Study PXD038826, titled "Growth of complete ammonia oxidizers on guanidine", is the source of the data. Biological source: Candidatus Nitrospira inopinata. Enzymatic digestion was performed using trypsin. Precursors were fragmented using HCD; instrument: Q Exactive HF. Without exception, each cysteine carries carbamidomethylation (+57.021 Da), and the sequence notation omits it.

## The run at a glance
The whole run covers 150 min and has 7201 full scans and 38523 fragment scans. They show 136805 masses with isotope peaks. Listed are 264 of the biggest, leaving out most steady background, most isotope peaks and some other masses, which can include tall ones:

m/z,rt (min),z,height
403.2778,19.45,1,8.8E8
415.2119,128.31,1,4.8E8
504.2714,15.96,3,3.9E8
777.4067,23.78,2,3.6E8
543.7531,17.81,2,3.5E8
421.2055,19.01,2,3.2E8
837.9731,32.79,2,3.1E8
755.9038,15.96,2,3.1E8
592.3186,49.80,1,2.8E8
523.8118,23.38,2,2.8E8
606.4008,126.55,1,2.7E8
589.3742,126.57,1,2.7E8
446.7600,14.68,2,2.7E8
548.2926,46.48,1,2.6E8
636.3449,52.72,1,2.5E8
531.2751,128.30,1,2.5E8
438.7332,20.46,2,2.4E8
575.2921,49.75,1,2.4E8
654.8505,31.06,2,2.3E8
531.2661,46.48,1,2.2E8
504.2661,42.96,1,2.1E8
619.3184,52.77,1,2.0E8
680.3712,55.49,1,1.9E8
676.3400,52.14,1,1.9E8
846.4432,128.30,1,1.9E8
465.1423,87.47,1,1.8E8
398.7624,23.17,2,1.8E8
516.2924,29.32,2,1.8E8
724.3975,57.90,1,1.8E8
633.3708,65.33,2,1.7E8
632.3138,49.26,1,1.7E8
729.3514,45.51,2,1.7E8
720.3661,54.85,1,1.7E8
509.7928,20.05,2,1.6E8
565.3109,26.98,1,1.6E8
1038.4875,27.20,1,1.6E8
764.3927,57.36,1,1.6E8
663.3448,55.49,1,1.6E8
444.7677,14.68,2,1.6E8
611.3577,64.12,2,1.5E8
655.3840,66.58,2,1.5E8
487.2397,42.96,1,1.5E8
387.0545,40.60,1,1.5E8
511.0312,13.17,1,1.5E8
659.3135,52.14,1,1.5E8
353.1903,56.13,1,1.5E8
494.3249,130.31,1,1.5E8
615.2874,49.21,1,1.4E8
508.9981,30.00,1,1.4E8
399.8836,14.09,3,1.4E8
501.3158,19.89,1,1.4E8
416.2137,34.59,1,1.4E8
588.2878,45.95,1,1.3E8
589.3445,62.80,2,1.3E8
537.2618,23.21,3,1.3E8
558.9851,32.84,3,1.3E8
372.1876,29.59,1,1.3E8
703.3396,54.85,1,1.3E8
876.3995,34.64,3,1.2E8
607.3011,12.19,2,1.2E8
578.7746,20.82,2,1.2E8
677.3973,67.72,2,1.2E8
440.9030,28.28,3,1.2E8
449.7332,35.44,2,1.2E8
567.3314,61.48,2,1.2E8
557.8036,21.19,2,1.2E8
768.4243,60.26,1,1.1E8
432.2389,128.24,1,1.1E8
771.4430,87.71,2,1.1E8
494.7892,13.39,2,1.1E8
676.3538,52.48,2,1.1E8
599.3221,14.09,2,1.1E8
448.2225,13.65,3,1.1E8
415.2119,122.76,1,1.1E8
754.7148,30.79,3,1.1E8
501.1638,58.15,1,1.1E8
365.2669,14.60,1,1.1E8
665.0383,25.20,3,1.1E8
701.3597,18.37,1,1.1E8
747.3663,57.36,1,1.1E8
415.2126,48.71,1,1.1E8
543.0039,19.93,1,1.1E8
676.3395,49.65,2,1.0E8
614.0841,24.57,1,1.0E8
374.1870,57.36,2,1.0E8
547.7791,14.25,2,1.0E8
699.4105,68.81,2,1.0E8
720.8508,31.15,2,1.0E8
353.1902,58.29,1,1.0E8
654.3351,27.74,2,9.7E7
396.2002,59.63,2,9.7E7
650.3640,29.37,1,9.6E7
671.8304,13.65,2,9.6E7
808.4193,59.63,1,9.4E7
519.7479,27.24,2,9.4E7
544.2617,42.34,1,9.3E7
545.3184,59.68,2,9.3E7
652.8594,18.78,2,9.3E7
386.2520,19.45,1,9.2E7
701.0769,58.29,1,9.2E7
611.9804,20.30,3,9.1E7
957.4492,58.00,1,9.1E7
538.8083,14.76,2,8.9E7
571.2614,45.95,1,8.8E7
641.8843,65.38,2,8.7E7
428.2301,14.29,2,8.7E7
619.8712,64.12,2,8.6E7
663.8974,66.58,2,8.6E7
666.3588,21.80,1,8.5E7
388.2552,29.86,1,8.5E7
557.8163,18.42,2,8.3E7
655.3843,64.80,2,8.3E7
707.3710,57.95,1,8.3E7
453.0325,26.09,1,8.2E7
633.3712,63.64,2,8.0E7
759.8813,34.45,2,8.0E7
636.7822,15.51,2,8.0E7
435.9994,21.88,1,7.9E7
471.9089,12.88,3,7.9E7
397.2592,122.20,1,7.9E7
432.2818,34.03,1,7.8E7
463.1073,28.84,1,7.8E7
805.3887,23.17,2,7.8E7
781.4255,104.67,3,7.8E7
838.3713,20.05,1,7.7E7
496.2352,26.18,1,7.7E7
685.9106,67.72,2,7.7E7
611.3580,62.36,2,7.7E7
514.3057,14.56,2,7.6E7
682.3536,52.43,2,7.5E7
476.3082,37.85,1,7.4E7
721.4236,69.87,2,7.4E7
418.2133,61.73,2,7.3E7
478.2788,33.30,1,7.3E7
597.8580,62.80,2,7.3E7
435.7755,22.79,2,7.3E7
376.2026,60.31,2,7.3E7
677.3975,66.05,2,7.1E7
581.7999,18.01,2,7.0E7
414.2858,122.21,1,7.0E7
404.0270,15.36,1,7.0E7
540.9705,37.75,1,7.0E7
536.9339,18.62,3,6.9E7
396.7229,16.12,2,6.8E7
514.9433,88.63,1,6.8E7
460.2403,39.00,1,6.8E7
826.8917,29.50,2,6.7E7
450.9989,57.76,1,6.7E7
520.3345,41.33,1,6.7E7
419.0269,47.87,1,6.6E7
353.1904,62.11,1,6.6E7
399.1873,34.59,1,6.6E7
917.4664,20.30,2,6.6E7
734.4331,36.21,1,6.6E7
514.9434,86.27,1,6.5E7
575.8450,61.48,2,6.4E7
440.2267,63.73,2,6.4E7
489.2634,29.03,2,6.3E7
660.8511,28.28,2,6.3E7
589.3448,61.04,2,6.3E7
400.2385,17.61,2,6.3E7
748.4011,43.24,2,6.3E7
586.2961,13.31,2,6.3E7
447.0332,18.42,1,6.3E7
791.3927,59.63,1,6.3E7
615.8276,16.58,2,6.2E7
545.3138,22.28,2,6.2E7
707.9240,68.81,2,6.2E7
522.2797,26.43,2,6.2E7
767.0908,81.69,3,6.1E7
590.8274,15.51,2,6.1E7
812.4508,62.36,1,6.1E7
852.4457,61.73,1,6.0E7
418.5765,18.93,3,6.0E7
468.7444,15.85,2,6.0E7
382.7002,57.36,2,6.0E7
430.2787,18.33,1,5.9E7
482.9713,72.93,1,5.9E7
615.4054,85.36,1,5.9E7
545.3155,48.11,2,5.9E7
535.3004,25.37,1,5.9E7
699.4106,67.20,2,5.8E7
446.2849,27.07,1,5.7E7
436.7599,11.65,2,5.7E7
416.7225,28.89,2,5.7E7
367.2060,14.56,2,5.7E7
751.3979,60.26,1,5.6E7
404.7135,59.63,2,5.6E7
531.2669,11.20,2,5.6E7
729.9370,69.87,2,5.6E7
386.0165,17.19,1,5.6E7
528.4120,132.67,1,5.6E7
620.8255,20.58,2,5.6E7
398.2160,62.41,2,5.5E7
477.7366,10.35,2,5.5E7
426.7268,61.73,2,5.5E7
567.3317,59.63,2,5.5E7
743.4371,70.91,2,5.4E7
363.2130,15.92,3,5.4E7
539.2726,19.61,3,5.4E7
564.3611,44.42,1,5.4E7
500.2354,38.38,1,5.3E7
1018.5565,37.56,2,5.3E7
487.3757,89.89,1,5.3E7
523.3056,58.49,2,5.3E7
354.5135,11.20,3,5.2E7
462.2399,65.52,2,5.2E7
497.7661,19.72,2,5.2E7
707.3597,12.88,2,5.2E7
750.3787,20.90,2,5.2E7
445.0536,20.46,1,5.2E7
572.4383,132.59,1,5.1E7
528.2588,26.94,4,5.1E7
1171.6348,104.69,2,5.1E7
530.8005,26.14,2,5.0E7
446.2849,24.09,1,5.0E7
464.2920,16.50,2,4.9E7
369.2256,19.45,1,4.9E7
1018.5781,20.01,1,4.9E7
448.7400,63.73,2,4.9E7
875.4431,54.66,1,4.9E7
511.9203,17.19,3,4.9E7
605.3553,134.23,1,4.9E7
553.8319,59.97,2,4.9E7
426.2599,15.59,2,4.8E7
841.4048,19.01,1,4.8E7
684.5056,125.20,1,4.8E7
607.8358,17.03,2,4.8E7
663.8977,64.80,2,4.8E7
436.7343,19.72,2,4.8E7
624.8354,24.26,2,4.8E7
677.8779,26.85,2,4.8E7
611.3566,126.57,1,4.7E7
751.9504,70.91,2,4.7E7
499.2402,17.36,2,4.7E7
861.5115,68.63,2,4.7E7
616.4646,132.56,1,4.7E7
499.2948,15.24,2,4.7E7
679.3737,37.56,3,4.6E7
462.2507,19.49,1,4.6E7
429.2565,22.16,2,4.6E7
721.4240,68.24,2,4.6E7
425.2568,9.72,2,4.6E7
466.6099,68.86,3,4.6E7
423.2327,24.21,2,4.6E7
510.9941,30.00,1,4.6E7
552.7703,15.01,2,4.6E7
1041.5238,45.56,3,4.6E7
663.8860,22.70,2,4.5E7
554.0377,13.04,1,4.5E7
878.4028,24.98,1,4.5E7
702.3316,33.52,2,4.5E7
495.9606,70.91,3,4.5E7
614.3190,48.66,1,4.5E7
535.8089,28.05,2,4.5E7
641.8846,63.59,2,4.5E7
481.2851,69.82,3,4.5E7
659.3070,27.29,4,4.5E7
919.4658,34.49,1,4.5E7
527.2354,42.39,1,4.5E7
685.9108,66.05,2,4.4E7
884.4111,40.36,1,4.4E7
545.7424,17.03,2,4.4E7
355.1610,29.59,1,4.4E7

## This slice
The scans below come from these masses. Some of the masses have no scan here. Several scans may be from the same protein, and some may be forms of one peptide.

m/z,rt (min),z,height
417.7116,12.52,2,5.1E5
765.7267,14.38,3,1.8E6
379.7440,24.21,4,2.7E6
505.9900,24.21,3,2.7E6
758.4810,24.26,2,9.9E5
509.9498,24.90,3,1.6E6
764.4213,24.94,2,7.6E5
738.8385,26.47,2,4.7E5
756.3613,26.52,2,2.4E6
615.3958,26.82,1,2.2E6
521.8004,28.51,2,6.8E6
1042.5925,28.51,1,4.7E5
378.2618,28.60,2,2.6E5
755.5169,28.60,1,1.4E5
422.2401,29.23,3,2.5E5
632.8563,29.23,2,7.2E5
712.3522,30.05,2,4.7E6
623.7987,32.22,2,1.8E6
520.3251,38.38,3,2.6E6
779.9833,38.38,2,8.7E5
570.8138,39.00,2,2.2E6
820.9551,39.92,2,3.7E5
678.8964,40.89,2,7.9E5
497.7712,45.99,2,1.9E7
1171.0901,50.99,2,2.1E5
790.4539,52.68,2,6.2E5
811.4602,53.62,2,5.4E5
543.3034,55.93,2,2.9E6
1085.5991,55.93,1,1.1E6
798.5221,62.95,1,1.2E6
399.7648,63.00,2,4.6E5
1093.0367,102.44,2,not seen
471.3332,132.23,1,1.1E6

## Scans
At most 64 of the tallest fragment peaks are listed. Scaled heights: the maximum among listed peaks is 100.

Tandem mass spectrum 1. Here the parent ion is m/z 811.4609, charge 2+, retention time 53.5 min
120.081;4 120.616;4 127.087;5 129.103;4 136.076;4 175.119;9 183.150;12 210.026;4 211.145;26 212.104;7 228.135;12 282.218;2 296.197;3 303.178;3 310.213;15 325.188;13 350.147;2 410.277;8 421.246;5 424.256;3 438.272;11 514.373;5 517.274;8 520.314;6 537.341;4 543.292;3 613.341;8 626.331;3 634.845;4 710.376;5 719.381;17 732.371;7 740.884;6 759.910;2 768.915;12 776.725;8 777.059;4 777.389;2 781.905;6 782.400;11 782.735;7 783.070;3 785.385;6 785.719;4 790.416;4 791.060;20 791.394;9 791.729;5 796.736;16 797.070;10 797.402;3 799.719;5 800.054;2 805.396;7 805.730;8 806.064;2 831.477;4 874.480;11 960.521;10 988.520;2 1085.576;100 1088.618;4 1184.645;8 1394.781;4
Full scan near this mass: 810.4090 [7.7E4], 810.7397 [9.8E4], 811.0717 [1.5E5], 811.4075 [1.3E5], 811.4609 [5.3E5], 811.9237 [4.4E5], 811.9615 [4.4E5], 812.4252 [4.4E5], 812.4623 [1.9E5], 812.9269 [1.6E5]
Best candidate: LNPLVPNPFLPASSR (firm)
Labelled peaks:
ion	m/z
y1	175.119
y5	517.274
y8	874.480
y9	988.520
y10	1085.576
y10++	543.292
y11	1184.645
y13	1394.781
b2	228.135
b3	325.188
b4	438.272
b5	537.341
b4-NH3	421.246
b5-NH3	520.314
b10-NH3	1088.618
a4	410.277
PLV internal	310.213
NPLV internal	424.256
imm(F)	120.081

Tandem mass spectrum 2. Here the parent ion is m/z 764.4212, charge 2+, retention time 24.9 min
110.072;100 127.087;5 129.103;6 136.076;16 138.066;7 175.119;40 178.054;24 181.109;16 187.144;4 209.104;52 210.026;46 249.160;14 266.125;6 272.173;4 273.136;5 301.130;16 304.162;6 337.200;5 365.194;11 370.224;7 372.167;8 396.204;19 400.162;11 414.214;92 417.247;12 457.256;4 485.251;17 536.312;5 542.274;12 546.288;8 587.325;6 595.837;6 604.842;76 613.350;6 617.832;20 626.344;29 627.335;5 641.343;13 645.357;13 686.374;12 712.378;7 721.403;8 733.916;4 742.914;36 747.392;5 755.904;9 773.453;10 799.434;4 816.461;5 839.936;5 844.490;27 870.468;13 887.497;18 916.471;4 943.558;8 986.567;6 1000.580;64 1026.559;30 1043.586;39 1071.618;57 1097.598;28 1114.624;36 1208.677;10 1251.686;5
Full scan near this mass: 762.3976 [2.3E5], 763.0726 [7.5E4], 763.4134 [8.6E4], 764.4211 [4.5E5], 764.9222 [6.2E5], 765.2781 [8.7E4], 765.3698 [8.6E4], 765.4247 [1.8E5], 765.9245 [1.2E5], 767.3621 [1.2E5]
Best candidate: LYHAGVAK[+43.0058]VEIER (good)
Labelled peaks:
ion	m/z
y1	175.119
y2	304.162
y3	417.247
y4	546.288
y5	645.357
y6	816.461
y7	887.497
y8	986.567
y9	1043.586
y10	1114.624
y11	1251.686
y11++	626.344
b3	414.214
b4	485.251
b5	542.274
b6	641.343
b7	712.378
y6-NH3	799.434
y7-NH3	870.468
y9-NH3	1026.559
y10-NH3	1097.598
y11-NH3++	617.832
b3-H2O	396.204
a2	249.160
a4	457.256
a6	613.350
p-NH3++	755.904
HA-CO internal	181.109
HA internal	209.104
HAG internal	266.125
YH-CO internal	273.136
YH internal	301.130
HAGV internal	365.194
YHA internal	372.167
imm(H)	110.072
imm(Y)	136.076

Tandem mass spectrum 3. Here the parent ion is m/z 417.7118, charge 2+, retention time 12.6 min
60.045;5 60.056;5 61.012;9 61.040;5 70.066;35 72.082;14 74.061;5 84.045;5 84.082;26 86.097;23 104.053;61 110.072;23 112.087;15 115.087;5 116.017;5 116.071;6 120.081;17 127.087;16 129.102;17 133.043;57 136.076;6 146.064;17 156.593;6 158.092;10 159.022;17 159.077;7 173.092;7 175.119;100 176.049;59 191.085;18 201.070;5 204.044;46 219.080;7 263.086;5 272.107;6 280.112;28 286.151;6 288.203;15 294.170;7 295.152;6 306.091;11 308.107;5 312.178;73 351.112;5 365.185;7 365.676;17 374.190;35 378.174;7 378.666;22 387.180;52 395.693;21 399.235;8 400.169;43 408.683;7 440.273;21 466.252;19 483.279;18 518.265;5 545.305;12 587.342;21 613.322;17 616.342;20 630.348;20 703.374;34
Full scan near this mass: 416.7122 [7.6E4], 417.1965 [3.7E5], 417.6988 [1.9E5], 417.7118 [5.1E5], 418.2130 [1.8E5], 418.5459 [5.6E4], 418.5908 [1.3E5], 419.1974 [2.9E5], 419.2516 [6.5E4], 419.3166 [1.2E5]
Best candidate: MSAEIQR (fair)
Labelled peaks:
ion	m/z
y1	175.119
y4	545.305
y5	616.342
y6	703.374
b2	219.080
y1-NH3	158.092
y2-NH3	286.151
y3-NH3	399.235
b2-H2O	201.070
b3-H2O	272.107
a2	191.085
imm(S)	60.045
imm(E-H2O)	84.045
imm(L/I)	86.097
imm(M)	104.053
imm(R-NH3)	112.087

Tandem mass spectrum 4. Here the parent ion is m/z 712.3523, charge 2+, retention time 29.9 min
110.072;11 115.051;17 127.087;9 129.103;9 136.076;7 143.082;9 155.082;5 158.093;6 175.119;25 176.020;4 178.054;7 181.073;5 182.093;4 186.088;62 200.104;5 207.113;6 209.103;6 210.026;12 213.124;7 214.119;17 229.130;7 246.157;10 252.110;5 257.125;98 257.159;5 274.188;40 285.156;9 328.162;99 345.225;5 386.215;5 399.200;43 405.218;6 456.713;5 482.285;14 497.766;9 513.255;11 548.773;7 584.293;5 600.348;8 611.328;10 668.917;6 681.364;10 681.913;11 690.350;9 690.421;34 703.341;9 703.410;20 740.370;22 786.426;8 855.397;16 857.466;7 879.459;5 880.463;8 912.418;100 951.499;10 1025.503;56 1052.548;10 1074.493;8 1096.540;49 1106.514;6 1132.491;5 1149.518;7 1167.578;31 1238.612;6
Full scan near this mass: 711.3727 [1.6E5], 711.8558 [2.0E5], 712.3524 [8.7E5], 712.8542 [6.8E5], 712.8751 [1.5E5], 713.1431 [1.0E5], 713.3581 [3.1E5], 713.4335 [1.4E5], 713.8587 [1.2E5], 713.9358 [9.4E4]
Best candidate: [+43.0058]-AAAAALGDEEHVAR (good)
Labelled peaks:
ion	m/z
y1	175.119
y2	246.157
y3	345.225
y4	482.285
y5	611.328
y6	740.370
y7	855.397
y8	912.418
y8++	456.713
y9	1025.503
y9++	513.255
y10	1096.540
y10++	548.773
y11	1167.578
y11++	584.293
y12	1238.612
b1	115.051
b2	186.088
b3	257.125
b4	328.162
b5	399.200
a2	158.093
a3	229.130
p-H2O++	703.341
AA internal	143.082
AAA internal	214.119
AAAA internal	285.156
imm(H)	110.072

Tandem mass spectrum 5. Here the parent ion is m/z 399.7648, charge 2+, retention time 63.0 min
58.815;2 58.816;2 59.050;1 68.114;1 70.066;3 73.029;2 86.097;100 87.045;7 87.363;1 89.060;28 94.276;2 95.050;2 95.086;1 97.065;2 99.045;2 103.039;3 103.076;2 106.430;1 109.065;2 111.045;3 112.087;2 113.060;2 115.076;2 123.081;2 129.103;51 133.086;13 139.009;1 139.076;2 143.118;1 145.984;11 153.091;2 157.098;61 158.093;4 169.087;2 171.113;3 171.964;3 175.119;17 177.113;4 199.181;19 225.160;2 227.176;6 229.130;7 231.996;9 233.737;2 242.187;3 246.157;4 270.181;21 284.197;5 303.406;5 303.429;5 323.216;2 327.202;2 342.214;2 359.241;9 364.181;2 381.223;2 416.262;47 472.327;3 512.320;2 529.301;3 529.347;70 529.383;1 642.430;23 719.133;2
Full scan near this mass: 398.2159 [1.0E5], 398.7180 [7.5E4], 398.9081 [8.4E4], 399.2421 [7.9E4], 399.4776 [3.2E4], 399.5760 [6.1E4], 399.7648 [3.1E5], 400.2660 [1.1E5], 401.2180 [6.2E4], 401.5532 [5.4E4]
Best candidate: [+43.0058]-LLGLLAR (good)
Labelled peaks:
ion	m/z
y1	175.119
y2	246.157
y3	359.241
y4	472.327
y5	529.347
y6	642.430
b1	157.098
b2	270.181
b3	327.202
y1-NH3	158.093
y2-NH3	229.130
y3-NH3	342.214
y5-NH3	512.320
a1	129.103
a2	242.187
LG-CO internal	143.118
LG internal	171.113
LL-CO internal	199.181
LL internal	227.176
LGL internal	284.197
imm(L/I)	86.097
imm(R-NH3)	112.087

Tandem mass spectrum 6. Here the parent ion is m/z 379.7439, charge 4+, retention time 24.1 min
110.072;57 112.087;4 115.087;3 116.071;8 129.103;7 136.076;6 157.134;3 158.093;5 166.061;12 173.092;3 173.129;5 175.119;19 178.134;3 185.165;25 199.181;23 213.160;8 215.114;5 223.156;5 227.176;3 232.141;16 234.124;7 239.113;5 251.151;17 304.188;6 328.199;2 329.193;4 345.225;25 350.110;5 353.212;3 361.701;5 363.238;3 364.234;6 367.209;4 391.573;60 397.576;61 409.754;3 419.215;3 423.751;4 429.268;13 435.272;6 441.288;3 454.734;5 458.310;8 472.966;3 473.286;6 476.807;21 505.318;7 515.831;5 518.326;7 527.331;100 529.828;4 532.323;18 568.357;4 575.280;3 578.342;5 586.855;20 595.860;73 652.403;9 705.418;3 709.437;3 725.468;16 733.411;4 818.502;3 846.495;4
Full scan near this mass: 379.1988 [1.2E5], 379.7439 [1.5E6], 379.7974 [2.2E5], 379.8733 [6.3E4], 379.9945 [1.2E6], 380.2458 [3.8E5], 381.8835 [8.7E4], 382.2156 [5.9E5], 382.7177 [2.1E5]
Best candidate: VIIHTARPGIIIGR (firm)
Labelled peaks:
ion	m/z
y1	175.119
y2	232.141
y3	345.225
y4	458.310
y7	725.468
y7++	363.238
y8++	441.288
y9++	476.807
y10++	527.331
y11++	595.860
y11+++	397.576
y12++	652.403
y12+++	435.272
y13+++	472.966
b2	213.160
b9++	473.286
b10++	529.828
y1-NH3	158.093
y2-NH3	215.114
y3-NH3	328.199
y10-H2O++	518.326
y11-H2O++	586.855
a2	185.165
TA internal	173.092
II-CO internal	199.181
IH-CO internal	223.156
II internal	227.176
HT internal	239.113
IH internal	251.151
TAR internal	329.193
IIH internal	364.234
imm(H)	110.072
imm(R-NH3)	112.087

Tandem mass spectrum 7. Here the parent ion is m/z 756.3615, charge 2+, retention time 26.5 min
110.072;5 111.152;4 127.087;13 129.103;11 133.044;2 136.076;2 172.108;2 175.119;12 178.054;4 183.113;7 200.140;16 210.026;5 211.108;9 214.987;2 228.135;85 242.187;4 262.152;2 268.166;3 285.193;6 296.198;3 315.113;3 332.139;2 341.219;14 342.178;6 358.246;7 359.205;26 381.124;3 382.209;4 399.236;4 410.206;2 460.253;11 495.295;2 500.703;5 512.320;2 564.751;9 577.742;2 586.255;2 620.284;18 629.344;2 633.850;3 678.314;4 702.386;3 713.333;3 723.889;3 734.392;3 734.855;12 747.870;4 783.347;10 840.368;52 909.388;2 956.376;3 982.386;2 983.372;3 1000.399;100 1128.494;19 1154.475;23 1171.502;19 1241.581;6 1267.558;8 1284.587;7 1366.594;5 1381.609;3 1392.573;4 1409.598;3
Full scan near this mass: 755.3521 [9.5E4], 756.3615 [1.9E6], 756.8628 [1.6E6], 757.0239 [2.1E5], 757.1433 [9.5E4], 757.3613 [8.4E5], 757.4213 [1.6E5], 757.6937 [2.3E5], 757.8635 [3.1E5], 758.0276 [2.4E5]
Best candidate: INIK[+43.0058]CGYCTPSR (good)
Labelled peaks:
ion	m/z
y1	175.119
y2	262.152
y3	359.205
y4	460.253
y5	620.284
y6	783.347
y7	840.368
y8	1000.399
y8++	500.703
y9	1171.502
y9++	586.255
y10	1284.587
b2	228.135
b3	341.219
b4	512.320
y3-NH3	342.178
y8-H2O	982.386
y8-NH3	983.372
y9-NH3	1154.475
y9-NH3++	577.742
y10-NH3	1267.558
y11-NH3	1381.609
b2-NH3	211.108
b4-NH3	495.295
a2	200.140
IK[+43.0058] internal	285.193
K[+43.0058]C internal	332.139
CGY internal	381.124
NIK[+43.0058] internal	399.236
imm(C(cam))	133.044
imm(Y)	136.076

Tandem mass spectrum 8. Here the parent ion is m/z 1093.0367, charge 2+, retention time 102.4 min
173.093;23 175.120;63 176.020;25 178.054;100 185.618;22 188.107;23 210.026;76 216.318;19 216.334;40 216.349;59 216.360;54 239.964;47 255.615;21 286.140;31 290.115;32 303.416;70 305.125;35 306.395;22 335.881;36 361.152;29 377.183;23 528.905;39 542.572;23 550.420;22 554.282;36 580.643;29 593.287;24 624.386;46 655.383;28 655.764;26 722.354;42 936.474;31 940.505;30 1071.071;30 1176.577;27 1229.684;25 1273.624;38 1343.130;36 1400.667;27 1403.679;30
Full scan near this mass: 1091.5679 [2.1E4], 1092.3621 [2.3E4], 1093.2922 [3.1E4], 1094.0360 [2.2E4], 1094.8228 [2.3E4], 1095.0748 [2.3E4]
Best candidate: no peptide assigned

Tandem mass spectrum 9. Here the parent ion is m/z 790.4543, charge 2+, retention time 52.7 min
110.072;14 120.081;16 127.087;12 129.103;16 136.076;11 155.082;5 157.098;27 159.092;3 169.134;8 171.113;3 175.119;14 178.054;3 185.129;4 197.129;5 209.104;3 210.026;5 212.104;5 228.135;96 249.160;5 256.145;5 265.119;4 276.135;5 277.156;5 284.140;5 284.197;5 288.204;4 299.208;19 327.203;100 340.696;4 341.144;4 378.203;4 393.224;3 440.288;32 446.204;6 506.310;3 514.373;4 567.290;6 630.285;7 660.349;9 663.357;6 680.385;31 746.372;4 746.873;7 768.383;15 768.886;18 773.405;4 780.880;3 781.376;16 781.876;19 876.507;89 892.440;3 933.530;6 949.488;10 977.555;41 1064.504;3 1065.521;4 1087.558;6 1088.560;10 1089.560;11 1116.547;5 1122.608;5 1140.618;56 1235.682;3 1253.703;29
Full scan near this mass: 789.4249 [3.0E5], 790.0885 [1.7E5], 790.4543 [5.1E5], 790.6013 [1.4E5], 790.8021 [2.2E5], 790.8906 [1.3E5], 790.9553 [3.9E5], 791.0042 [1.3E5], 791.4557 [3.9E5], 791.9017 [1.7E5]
Best candidate: [+43.0058]-LAVLYTPVPGHTLR (good)
Labelled peaks:
ion	m/z
y1	175.119
y2	288.204
y6	680.385
y8	876.507
y9	977.555
y10	1140.618
y11	1253.703
b1	157.098
b2	228.135
b3	327.203
b4	440.288
y6-NH3	663.357
y10-H2O	1122.608
y11-H2O	1235.682
a1	129.103
a3	299.208
PG-CO internal	127.087
PG internal	155.082
PV-CO internal	169.134
AV internal	171.113
PV internal	197.129
LY-CO internal	249.160
YT internal	265.119
LY internal	277.156
AVL internal	284.197
LYT internal	378.203
imm(H)	110.072
imm(Y)	136.076

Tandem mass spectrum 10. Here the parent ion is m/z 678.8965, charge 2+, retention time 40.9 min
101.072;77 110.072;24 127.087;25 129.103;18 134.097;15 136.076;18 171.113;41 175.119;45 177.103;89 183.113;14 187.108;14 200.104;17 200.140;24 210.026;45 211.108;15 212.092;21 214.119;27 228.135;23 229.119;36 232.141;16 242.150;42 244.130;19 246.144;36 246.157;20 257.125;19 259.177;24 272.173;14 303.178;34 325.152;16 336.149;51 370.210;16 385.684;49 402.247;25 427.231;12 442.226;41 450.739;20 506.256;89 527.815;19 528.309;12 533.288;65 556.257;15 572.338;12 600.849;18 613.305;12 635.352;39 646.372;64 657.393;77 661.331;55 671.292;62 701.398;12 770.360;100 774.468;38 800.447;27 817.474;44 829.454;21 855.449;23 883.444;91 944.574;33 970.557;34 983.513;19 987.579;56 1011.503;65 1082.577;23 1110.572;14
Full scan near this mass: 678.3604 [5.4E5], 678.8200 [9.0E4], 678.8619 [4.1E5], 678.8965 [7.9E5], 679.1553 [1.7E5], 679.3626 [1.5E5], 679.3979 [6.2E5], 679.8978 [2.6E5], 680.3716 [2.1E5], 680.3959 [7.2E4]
Best candidate: LGAQGIK[+43.0058]IMVAGR (good)
Labelled peaks:
ion	m/z
y1	175.119
y2	232.141
y3	303.178
y4	402.247
y5	533.288
y6	646.372
y7	817.474
y9	987.579
b2	171.113
b3	242.150
b4	370.210
b5	427.231
y7-NH3	800.447
y9-NH3	970.557
VAG internal	228.135
GAQ internal	257.125
imm(Q)	101.072

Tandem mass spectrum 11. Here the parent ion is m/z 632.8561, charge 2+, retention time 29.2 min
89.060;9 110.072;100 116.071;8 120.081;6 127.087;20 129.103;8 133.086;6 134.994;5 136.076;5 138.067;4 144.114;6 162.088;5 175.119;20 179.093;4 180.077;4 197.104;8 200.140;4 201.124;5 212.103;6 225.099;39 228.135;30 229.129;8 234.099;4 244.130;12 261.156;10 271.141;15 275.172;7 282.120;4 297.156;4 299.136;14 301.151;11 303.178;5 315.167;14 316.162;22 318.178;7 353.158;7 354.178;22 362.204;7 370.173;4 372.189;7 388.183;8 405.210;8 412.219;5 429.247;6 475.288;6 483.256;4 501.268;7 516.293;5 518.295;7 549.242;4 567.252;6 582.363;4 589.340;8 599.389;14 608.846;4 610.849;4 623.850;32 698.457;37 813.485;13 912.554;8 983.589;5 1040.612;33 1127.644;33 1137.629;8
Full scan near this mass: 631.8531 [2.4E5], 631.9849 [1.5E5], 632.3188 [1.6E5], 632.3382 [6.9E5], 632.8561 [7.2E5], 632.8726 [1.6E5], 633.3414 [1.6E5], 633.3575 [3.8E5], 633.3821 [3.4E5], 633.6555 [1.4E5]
Best candidate: HSGAVDVPTLLR (firm)
Labelled peaks:
ion	m/z
y1	175.119
y5	599.389
y6	698.457
y7	813.485
y8	912.554
y9	983.589
y10	1040.612
y11	1127.644
b2	225.099
b3	282.120
b4	353.158
b6	567.252
y5-NH3	582.363
b6-H2O	549.242
a2	197.104
p-H2O++	623.850
GAV internal	228.135
SGAV internal	315.167
imm(H)	110.072

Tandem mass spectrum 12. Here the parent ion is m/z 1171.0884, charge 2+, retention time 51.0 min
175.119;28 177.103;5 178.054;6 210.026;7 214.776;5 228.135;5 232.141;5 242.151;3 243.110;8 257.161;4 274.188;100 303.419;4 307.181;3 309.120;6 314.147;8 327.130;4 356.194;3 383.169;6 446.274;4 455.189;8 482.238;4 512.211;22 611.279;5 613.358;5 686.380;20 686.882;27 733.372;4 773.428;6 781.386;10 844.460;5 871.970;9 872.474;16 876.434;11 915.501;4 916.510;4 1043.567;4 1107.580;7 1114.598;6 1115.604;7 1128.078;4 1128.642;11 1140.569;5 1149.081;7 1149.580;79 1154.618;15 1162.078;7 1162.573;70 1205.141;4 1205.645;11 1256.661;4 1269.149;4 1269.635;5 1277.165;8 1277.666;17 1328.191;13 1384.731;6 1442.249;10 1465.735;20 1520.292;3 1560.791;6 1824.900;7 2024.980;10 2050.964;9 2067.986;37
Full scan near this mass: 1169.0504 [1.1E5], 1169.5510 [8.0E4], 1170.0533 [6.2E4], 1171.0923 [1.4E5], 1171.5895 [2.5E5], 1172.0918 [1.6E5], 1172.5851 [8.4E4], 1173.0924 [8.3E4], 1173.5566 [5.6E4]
Best candidate: [+43.0058]-AQASVGYRPPTLFETYQDVR (speculative)
Labelled peaks:
ion	m/z
y1	175.119
y2	274.188
y6	781.386
y12	1465.735
y12++	733.372
b2	243.110
b3	314.147
b8	876.434
b14	1560.791
b16	1824.900
b18	2067.986
y2-NH3	257.161
b4-H2O	383.169
b5-H2O	482.238
b18-NH3	2050.964
p-H2O++	1162.078
p-NH3++	1162.573

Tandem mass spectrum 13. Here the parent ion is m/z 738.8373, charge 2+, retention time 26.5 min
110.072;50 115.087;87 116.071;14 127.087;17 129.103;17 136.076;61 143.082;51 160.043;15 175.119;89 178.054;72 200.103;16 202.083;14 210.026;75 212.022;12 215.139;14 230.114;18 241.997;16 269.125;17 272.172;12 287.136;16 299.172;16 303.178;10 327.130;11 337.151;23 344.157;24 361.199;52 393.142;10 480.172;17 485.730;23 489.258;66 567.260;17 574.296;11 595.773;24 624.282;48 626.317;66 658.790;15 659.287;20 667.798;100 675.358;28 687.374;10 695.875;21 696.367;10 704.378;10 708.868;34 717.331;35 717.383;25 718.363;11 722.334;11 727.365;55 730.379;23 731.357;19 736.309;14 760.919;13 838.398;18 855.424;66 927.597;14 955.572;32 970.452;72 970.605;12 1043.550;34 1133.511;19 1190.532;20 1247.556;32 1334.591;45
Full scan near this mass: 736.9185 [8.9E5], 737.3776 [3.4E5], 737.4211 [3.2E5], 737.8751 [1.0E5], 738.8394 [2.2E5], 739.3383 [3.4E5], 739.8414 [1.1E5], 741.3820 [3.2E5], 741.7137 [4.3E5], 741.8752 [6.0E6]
Best candidate: [+43.0058]-VSGGYDQTHQWR (good)
Labelled peaks:
ion	m/z
y1	175.119
y2	361.199
y3	489.258
y4	626.317
y5	727.365
y6	855.424
y7	970.452
y7++	485.730
y8	1133.511
y8++	567.260
y9	1190.532
y9++	595.773
y10	1247.556
y10++	624.282
y11	1334.591
y11++	667.798
b1	143.082
b2	230.114
b3	287.136
b4	344.157
y6-NH3	838.398
y11-H2O++	658.790
y11-NH3++	659.287
b3-H2O	269.125
a1	115.087
SGG internal	202.083
GGYD internal	393.142
imm(H)	110.072
imm(Y)	136.076

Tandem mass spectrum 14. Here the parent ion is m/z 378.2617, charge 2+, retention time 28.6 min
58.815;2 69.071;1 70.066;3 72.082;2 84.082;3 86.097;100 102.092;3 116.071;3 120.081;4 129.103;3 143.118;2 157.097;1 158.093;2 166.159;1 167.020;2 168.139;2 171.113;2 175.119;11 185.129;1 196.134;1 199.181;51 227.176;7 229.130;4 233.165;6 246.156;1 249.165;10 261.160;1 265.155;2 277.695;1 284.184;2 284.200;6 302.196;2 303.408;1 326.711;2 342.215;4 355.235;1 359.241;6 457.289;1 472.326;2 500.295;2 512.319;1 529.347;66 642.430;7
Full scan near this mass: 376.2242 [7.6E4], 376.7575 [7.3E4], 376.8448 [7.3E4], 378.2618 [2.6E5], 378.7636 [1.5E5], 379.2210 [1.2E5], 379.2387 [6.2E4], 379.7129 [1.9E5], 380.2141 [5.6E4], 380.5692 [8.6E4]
Relative to scan 5, the neutral mass is about 43.01 Da lighter. The peaks in common include that scan's y1, y2, y3, y4, y5 and y6. Shifted by that mass: scan 5's b2 to 227.176, b3 to 284.200.
Best candidate: LLGLLAR (good); or LIGIIAR (speculative)
Labelled peaks (best match):
ion	m/z
y1	175.119
y2	246.156
y3	359.241
y4	472.326
y5	529.347
y6	642.430
b2	227.176
b3	284.200
y1-NH3	158.093
y2-NH3	229.130
y3-NH3	342.215
y5-NH3	512.319
a2	199.181
LG-CO internal	143.118
LG internal	171.113
LA internal	185.129
GLLA internal	355.235
imm(L/I)	86.097

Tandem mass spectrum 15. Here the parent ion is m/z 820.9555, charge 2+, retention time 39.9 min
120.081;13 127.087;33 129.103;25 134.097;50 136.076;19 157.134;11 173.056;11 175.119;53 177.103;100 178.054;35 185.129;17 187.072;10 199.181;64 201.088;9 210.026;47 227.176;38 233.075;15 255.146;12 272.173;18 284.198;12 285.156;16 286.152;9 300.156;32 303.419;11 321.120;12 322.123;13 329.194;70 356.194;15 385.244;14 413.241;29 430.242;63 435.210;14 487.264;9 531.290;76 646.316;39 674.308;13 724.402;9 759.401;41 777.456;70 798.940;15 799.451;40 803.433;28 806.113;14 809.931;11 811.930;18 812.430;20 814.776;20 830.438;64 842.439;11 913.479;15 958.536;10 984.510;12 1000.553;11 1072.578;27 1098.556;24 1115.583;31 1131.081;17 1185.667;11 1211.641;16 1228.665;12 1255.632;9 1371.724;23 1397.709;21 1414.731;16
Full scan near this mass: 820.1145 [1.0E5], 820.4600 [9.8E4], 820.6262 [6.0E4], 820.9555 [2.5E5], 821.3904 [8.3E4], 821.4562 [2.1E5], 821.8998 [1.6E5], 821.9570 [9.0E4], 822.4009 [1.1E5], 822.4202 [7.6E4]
Best candidate: LIGEINK[+43.0058]ALDTPGRT (good)
Labelled peaks:
ion	m/z
y4	430.242
y5	531.290
y6	646.316
y7	759.401
y8	830.438
y10	1115.583
y11	1228.665
y13	1414.731
b2	227.176
b3	284.198
b4	413.241
y9-NH3	984.510
y10-NH3	1098.556
y13-NH3	1397.709
a2	199.181
a4	385.244
IGE internal	300.156

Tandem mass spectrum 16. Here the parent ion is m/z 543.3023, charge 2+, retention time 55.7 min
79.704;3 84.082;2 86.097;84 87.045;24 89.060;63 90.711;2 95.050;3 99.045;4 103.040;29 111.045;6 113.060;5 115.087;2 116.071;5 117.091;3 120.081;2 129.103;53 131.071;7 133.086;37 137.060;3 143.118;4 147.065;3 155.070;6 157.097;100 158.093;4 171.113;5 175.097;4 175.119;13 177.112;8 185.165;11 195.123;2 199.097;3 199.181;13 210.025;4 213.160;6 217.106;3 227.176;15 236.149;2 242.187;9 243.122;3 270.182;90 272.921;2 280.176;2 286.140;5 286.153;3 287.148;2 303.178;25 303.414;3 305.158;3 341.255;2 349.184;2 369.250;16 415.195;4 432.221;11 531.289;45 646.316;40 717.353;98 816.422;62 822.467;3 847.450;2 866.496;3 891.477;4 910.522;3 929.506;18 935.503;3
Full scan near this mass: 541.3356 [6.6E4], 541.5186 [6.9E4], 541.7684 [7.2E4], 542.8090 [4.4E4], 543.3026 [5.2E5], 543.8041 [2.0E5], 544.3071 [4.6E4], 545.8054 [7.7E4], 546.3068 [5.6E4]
Best candidate: [+43.0058]-LLVADVEGAR (good)
Labelled peaks:
ion	m/z
y1	175.119
y3	303.178
y4	432.221
y5	531.289
y6	646.316
y7	717.353
y8	816.422
y9	929.506
b1	157.097
b2	270.182
b3	369.250
y1-NH3	158.093
y3-NH3	286.153
y4-NH3	415.195
a1	129.103
a2	242.187
a3	341.255
VA-CO internal	143.118
VA internal	171.113
LV-CO internal	185.165
LV internal	213.160
VAD internal	286.140
imm(L/I)	86.097

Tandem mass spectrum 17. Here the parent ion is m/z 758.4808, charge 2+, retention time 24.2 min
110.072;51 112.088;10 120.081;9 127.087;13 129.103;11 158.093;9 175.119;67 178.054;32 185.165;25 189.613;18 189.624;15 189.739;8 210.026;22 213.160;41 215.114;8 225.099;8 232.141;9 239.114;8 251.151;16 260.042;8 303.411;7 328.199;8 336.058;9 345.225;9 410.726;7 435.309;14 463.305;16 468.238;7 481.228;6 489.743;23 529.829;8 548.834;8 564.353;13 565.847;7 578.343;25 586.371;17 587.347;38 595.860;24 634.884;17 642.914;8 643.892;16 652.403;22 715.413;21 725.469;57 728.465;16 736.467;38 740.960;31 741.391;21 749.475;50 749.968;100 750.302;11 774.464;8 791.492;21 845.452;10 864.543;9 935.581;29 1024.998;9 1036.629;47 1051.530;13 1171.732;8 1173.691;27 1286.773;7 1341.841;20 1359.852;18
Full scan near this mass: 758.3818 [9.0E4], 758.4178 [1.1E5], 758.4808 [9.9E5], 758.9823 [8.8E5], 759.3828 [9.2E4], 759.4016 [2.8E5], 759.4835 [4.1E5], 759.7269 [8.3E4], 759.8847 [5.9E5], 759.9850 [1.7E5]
The same neutral mass as scan 6, in a different charge state and at about the same time. Shared peaks include that scan's b2, b10++, y1, y2, y3, y7, y11++ and y12++.
Best candidate: VIIHTARPGIIIGR (firm)
Labelled peaks:
ion	m/z
y1	175.119
y2	232.141
y3	345.225
y7	725.469
y11++	595.860
y12++	652.403
b2	213.160
b4	463.305
b5	564.353
b7	791.492
b10++	529.829
b11	1171.732
b11++	586.371
b12++	642.914
b13	1341.841
y1-NH3	158.093
y2-NH3	215.114
y3-NH3	328.199
y8-NH3	864.543
y9-NH3	935.581
y10-NH3	1036.629
y11-NH3	1173.691
y11-NH3++	587.347
y12-NH3	1286.773
y12-NH3++	643.892
b7-NH3	774.464
a2	185.165
a4	435.309
p-H2O++	749.475
p-NH3++	749.968
HT internal	239.114
IH internal	251.151
imm(H)	110.072
imm(R-NH3)	112.088

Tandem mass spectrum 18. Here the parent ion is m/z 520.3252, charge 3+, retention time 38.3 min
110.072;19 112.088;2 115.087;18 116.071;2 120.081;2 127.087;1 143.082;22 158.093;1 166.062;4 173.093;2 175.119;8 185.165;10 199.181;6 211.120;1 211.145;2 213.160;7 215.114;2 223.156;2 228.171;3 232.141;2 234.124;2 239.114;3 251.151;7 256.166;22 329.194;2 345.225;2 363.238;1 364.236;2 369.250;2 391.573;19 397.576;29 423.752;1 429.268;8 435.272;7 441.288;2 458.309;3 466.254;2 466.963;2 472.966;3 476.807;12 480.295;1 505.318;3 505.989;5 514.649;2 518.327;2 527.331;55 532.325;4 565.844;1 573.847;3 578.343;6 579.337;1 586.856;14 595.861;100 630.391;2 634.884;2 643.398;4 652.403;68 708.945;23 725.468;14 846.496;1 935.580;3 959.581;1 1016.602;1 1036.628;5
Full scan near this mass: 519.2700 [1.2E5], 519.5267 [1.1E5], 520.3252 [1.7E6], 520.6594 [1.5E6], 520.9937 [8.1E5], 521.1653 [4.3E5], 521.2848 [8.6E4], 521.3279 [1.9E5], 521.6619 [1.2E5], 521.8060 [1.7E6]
Against scan 17, the neutral mass is about 43.01 Da heavier. Recurring here: scan 17's y1, y2, y3, y7, y11++ and y12++. Shifted by that mass: that scan's b2 to 256.166.
Best candidate: [+43.0058]-VIIHTARPGIIIGR (good)
Labelled peaks:
ion	m/z
y1	175.119
y2	232.141
y3	345.225
y4	458.309
y7	725.468
y7++	363.238
y8++	441.288
y9++	476.807
y10++	527.331
y11++	595.861
y11+++	397.576
y12++	652.403
y12+++	435.272
y13++	708.945
y13+++	472.966
b1	143.082
b2	256.166
b3	369.250
y1-NH3	158.093
y2-NH3	215.114
y9-NH3	935.580
y10-NH3	1036.628
y10-H2O++	518.327
y11-H2O++	586.856
y12-H2O++	643.398
a1	115.087
a2	228.171
p-NH3+++	514.649
TA internal	173.093
HT-CO internal	211.120
IH-CO internal	223.156
HT internal	239.114
IH internal	251.151
TAR internal	329.194
IIH internal	364.236
HTAR internal	466.254
imm(H)	110.072
imm(R-NH3)	112.088

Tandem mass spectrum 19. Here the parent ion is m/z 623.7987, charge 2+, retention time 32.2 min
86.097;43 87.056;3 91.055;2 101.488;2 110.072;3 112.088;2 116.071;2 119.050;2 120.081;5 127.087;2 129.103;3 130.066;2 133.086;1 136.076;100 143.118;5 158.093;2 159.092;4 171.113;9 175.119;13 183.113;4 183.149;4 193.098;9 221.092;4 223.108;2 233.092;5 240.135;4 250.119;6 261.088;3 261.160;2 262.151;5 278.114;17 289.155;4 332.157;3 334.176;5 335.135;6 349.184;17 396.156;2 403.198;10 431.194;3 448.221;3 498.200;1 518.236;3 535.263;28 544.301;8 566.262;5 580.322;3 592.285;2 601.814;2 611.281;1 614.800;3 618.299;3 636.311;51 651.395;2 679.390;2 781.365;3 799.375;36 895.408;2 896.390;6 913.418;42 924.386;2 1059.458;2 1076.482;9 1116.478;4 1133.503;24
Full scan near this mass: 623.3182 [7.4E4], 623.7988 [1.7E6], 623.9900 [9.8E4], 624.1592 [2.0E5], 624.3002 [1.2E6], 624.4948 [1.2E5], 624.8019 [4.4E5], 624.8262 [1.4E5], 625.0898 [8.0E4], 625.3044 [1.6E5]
Best candidate: LGYNYTWSSR (firm)
Labelled peaks:
ion	m/z
y1	175.119
y2	262.151
y3	349.184
y4	535.263
y5	636.311
y6	799.375
y7	913.418
y8	1076.482
y9	1133.503
b2	171.113
b3	334.176
b4	448.221
b5	611.281
y1-NH3	158.093
y3-NH3	332.157
y4-NH3	518.236
y5-H2O	618.299
y6-H2O	781.365
y7-H2O	895.408
y7-NH3	896.390
y8-NH3	1059.458
y9-NH3	1116.478
b4-NH3	431.194
a2	143.118
GY-CO internal	193.098
GY internal	221.092
YN-CO internal	250.119
YN internal	278.114
GYN internal	335.135
GYNY internal	498.200
imm(L/I)	86.097
imm(N)	87.056
imm(R-NH3)	112.088
imm(Y)	136.076
imm(W)	159.092

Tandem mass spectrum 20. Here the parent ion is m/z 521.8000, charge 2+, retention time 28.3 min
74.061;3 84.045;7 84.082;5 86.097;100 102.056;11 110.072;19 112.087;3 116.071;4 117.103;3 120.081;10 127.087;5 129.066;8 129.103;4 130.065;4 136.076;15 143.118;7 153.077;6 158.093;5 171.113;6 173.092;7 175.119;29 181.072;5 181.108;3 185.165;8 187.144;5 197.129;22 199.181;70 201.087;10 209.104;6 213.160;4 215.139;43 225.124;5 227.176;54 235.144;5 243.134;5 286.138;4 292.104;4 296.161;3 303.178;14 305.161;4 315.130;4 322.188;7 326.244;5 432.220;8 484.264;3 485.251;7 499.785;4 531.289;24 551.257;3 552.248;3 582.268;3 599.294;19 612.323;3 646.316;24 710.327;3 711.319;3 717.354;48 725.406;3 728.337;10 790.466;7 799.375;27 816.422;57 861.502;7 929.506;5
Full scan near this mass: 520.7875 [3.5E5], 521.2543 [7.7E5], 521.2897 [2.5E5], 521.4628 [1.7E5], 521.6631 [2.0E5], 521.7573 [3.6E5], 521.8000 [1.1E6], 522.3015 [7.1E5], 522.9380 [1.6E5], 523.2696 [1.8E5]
Against scan 16, the neutral mass is about 43.00 Da lighter. Shared peaks include scan 16's y1, y3, y4, y5, y6, y7, y8 and y9. Shifted by that mass: that scan's b2 to 227.176, b3 to 326.244.
Best candidate: LLVADVEGAR (firm)
Labelled peaks:
ion	m/z
y1	175.119
y3	303.178
y4	432.220
y5	531.289
y6	646.316
y7	717.354
y8	816.422
y9	929.506
b2	227.176
b3	326.244
y1-NH3	158.093
a2	199.181
GA internal	129.066
VA-CO internal	143.118
VA internal	171.113
LV-CO internal	185.165
LV internal	213.160
VAD internal	286.138
imm(E-H2O)	84.045
imm(L/I)	86.097
imm(E)	102.056
imm(R-NH3)	112.087

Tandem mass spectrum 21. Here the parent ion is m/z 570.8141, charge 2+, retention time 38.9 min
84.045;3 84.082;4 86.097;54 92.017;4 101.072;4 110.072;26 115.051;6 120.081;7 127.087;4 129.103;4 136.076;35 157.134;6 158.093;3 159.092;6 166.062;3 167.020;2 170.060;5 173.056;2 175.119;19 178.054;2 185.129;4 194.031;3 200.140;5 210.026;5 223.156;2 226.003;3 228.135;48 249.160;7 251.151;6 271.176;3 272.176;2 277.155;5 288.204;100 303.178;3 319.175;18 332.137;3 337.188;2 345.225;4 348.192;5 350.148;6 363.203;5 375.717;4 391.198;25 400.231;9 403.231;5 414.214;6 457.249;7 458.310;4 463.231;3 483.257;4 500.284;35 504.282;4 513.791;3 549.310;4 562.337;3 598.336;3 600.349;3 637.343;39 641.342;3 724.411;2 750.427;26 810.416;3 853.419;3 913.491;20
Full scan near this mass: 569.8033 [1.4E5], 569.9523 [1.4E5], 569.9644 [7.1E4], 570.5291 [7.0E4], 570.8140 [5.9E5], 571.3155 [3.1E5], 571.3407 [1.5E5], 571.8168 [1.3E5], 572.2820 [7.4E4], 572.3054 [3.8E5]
Best candidate: [+43.0058]-ALYIHPDIR (good)
Labelled peaks:
ion	m/z
y1	175.119
y2	288.204
y3	403.231
y4	500.284
y5	637.343
y5++	319.175
y6	750.427
y6++	375.717
y7	913.491
y7++	457.249
y8++	513.791
b1	115.051
b2	228.135
b3	391.198
b4	504.282
b5	641.342
b7	853.419
y1-NH3	158.093
y2-NH3	271.176
y4-NH3	483.257
a2	200.140
a3	363.203
IH-CO internal	223.156
LY-CO internal	249.160
IH internal	251.151
LY internal	277.155
HPD internal	350.148
YIH internal	414.214
IHPD internal	463.231
imm(L/I)	86.097
imm(H)	110.072
imm(Y)	136.076

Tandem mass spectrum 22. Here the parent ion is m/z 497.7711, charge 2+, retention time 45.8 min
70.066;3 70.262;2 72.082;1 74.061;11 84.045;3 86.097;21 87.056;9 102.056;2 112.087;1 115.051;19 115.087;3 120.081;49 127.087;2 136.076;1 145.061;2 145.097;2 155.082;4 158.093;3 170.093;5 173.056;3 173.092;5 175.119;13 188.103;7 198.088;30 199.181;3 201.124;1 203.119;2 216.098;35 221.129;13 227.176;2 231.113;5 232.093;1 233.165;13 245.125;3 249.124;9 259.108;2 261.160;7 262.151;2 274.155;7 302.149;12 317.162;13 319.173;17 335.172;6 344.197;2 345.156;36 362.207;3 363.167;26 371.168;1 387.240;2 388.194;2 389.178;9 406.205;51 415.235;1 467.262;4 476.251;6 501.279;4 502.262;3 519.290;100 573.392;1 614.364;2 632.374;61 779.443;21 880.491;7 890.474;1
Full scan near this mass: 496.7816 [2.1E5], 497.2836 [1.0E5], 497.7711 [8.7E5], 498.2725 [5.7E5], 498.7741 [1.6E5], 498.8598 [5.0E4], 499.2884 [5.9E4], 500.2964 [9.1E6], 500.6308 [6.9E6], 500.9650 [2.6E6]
Best candidate: not identified

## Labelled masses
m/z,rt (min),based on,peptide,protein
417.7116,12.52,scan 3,MSAEIQR (uncertain),"Lipoprotein (A0A0S4KYD7), if the peptide is right"
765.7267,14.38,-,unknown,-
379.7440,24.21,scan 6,VIIHTARPGIIIGR,rpsC
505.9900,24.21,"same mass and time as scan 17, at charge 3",VIIHTARPGIIIGR,rpsC
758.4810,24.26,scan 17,VIIHTARPGIIIGR,rpsC
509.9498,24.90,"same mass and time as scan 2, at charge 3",LYHAGVAK[+43.0058]VEIER,rpsC
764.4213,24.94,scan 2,LYHAGVAK[+43.0058]VEIER,rpsC
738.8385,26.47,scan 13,[+43.0058]-VSGGYDQTHQWR,Putative TonB-dependent receptor (A0A0S4KUC9)
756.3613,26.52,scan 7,INIK[+43.0058]CGYCTPSR,ACT domain-containing protein (A0A0S4KRD6)
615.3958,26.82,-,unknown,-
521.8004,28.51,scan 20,LLVADVEGAR,ACT domain-containing protein (A0A0S4KRD6)
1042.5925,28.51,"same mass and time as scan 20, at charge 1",LLVADVEGAR,ACT domain-containing protein (A0A0S4KRD6)
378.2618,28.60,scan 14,LLGLLAR,hisC
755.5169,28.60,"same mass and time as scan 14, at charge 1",LLGLLAR,hisC
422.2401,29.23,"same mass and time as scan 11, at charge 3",HSGAVDVPTLLR,Putative TonB-dependent receptor (A0A0S4KUC9)
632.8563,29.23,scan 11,HSGAVDVPTLLR,Putative TonB-dependent receptor (A0A0S4KUC9)
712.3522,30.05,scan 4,[+43.0058]-AAAAALGDEEHVAR,hisC
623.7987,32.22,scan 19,LGYNYTWSSR,rpsC
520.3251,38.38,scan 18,[+43.0058]-VIIHTARPGIIIGR,rpsC
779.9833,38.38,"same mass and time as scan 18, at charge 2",[+43.0058]-VIIHTARPGIIIGR,rpsC
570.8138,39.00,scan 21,[+43.0058]-ALYIHPDIR,hisC
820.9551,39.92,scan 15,LIGEINK[+43.0058]ALDTPGRT,Lipoprotein (A0A0S4KYD7)
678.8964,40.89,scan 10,LGAQGIK[+43.0058]IMVAGR,rpsC
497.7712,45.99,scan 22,unknown,-
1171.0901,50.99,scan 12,[+43.0058]-AQASVGYRPPTLFETYQDVR (only a guess),"Putative TonB-dependent receptor (A0A0S4KUC9), if the peptide is right"
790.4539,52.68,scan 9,[+43.0058]-LAVLYTPVPGHTLR,Putative TonB-dependent receptor (A0A0S4KUC9)
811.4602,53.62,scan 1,LNPLVPNPFLPASSR,Putative TonB-dependent receptor (A0A0S4KUC9)
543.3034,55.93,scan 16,[+43.0058]-LLVADVEGAR,ACT domain-containing protein (A0A0S4KRD6)
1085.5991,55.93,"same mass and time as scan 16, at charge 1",[+43.0058]-LLVADVEGAR,ACT domain-containing protein (A0A0S4KRD6)
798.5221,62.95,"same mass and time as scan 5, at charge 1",[+43.0058]-LLGLLAR,hisC
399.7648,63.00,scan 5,[+43.0058]-LLGLLAR,hisC
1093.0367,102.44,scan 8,unknown,-
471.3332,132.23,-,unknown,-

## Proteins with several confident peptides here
- Scans 1, 9, 11 and 13: 4 peptides of Putative TonB-dependent receptor (NITINOP_1937, A0A0S4KUC9, Candidatus Nitrospira). These scans cover residues 87-98, 222-233, 421-434 and 455-469 of its 678 residues. Scan 12 may belong here too.
- Scans 2, 6, 10, 17, 18 and 19: 4 peptides of Small ribosomal subunit protein uS3 (rpsC, A0A0S4KW28, Candidatus Nitrospira). These scans cover residues 12-21, 46-58, 65-78 and 143-155 of its 223 residues.
- Scans 4, 5, 14 and 21: 3 peptides of Histidinol-phosphate aminotransferase (hisC, A0A0S4KQI1, Candidatus Nitrospira). These scans cover residues 2-10, 95-101 and 262-275 of its 361 residues.
- Scans 7, 16 and 20: 2 peptides of ACT domain-containing protein (NITINOP_2055, A0A0S4KRD6, Candidatus Nitrospira). These scans cover residues 48-57 and 96-107 of its 136 residues.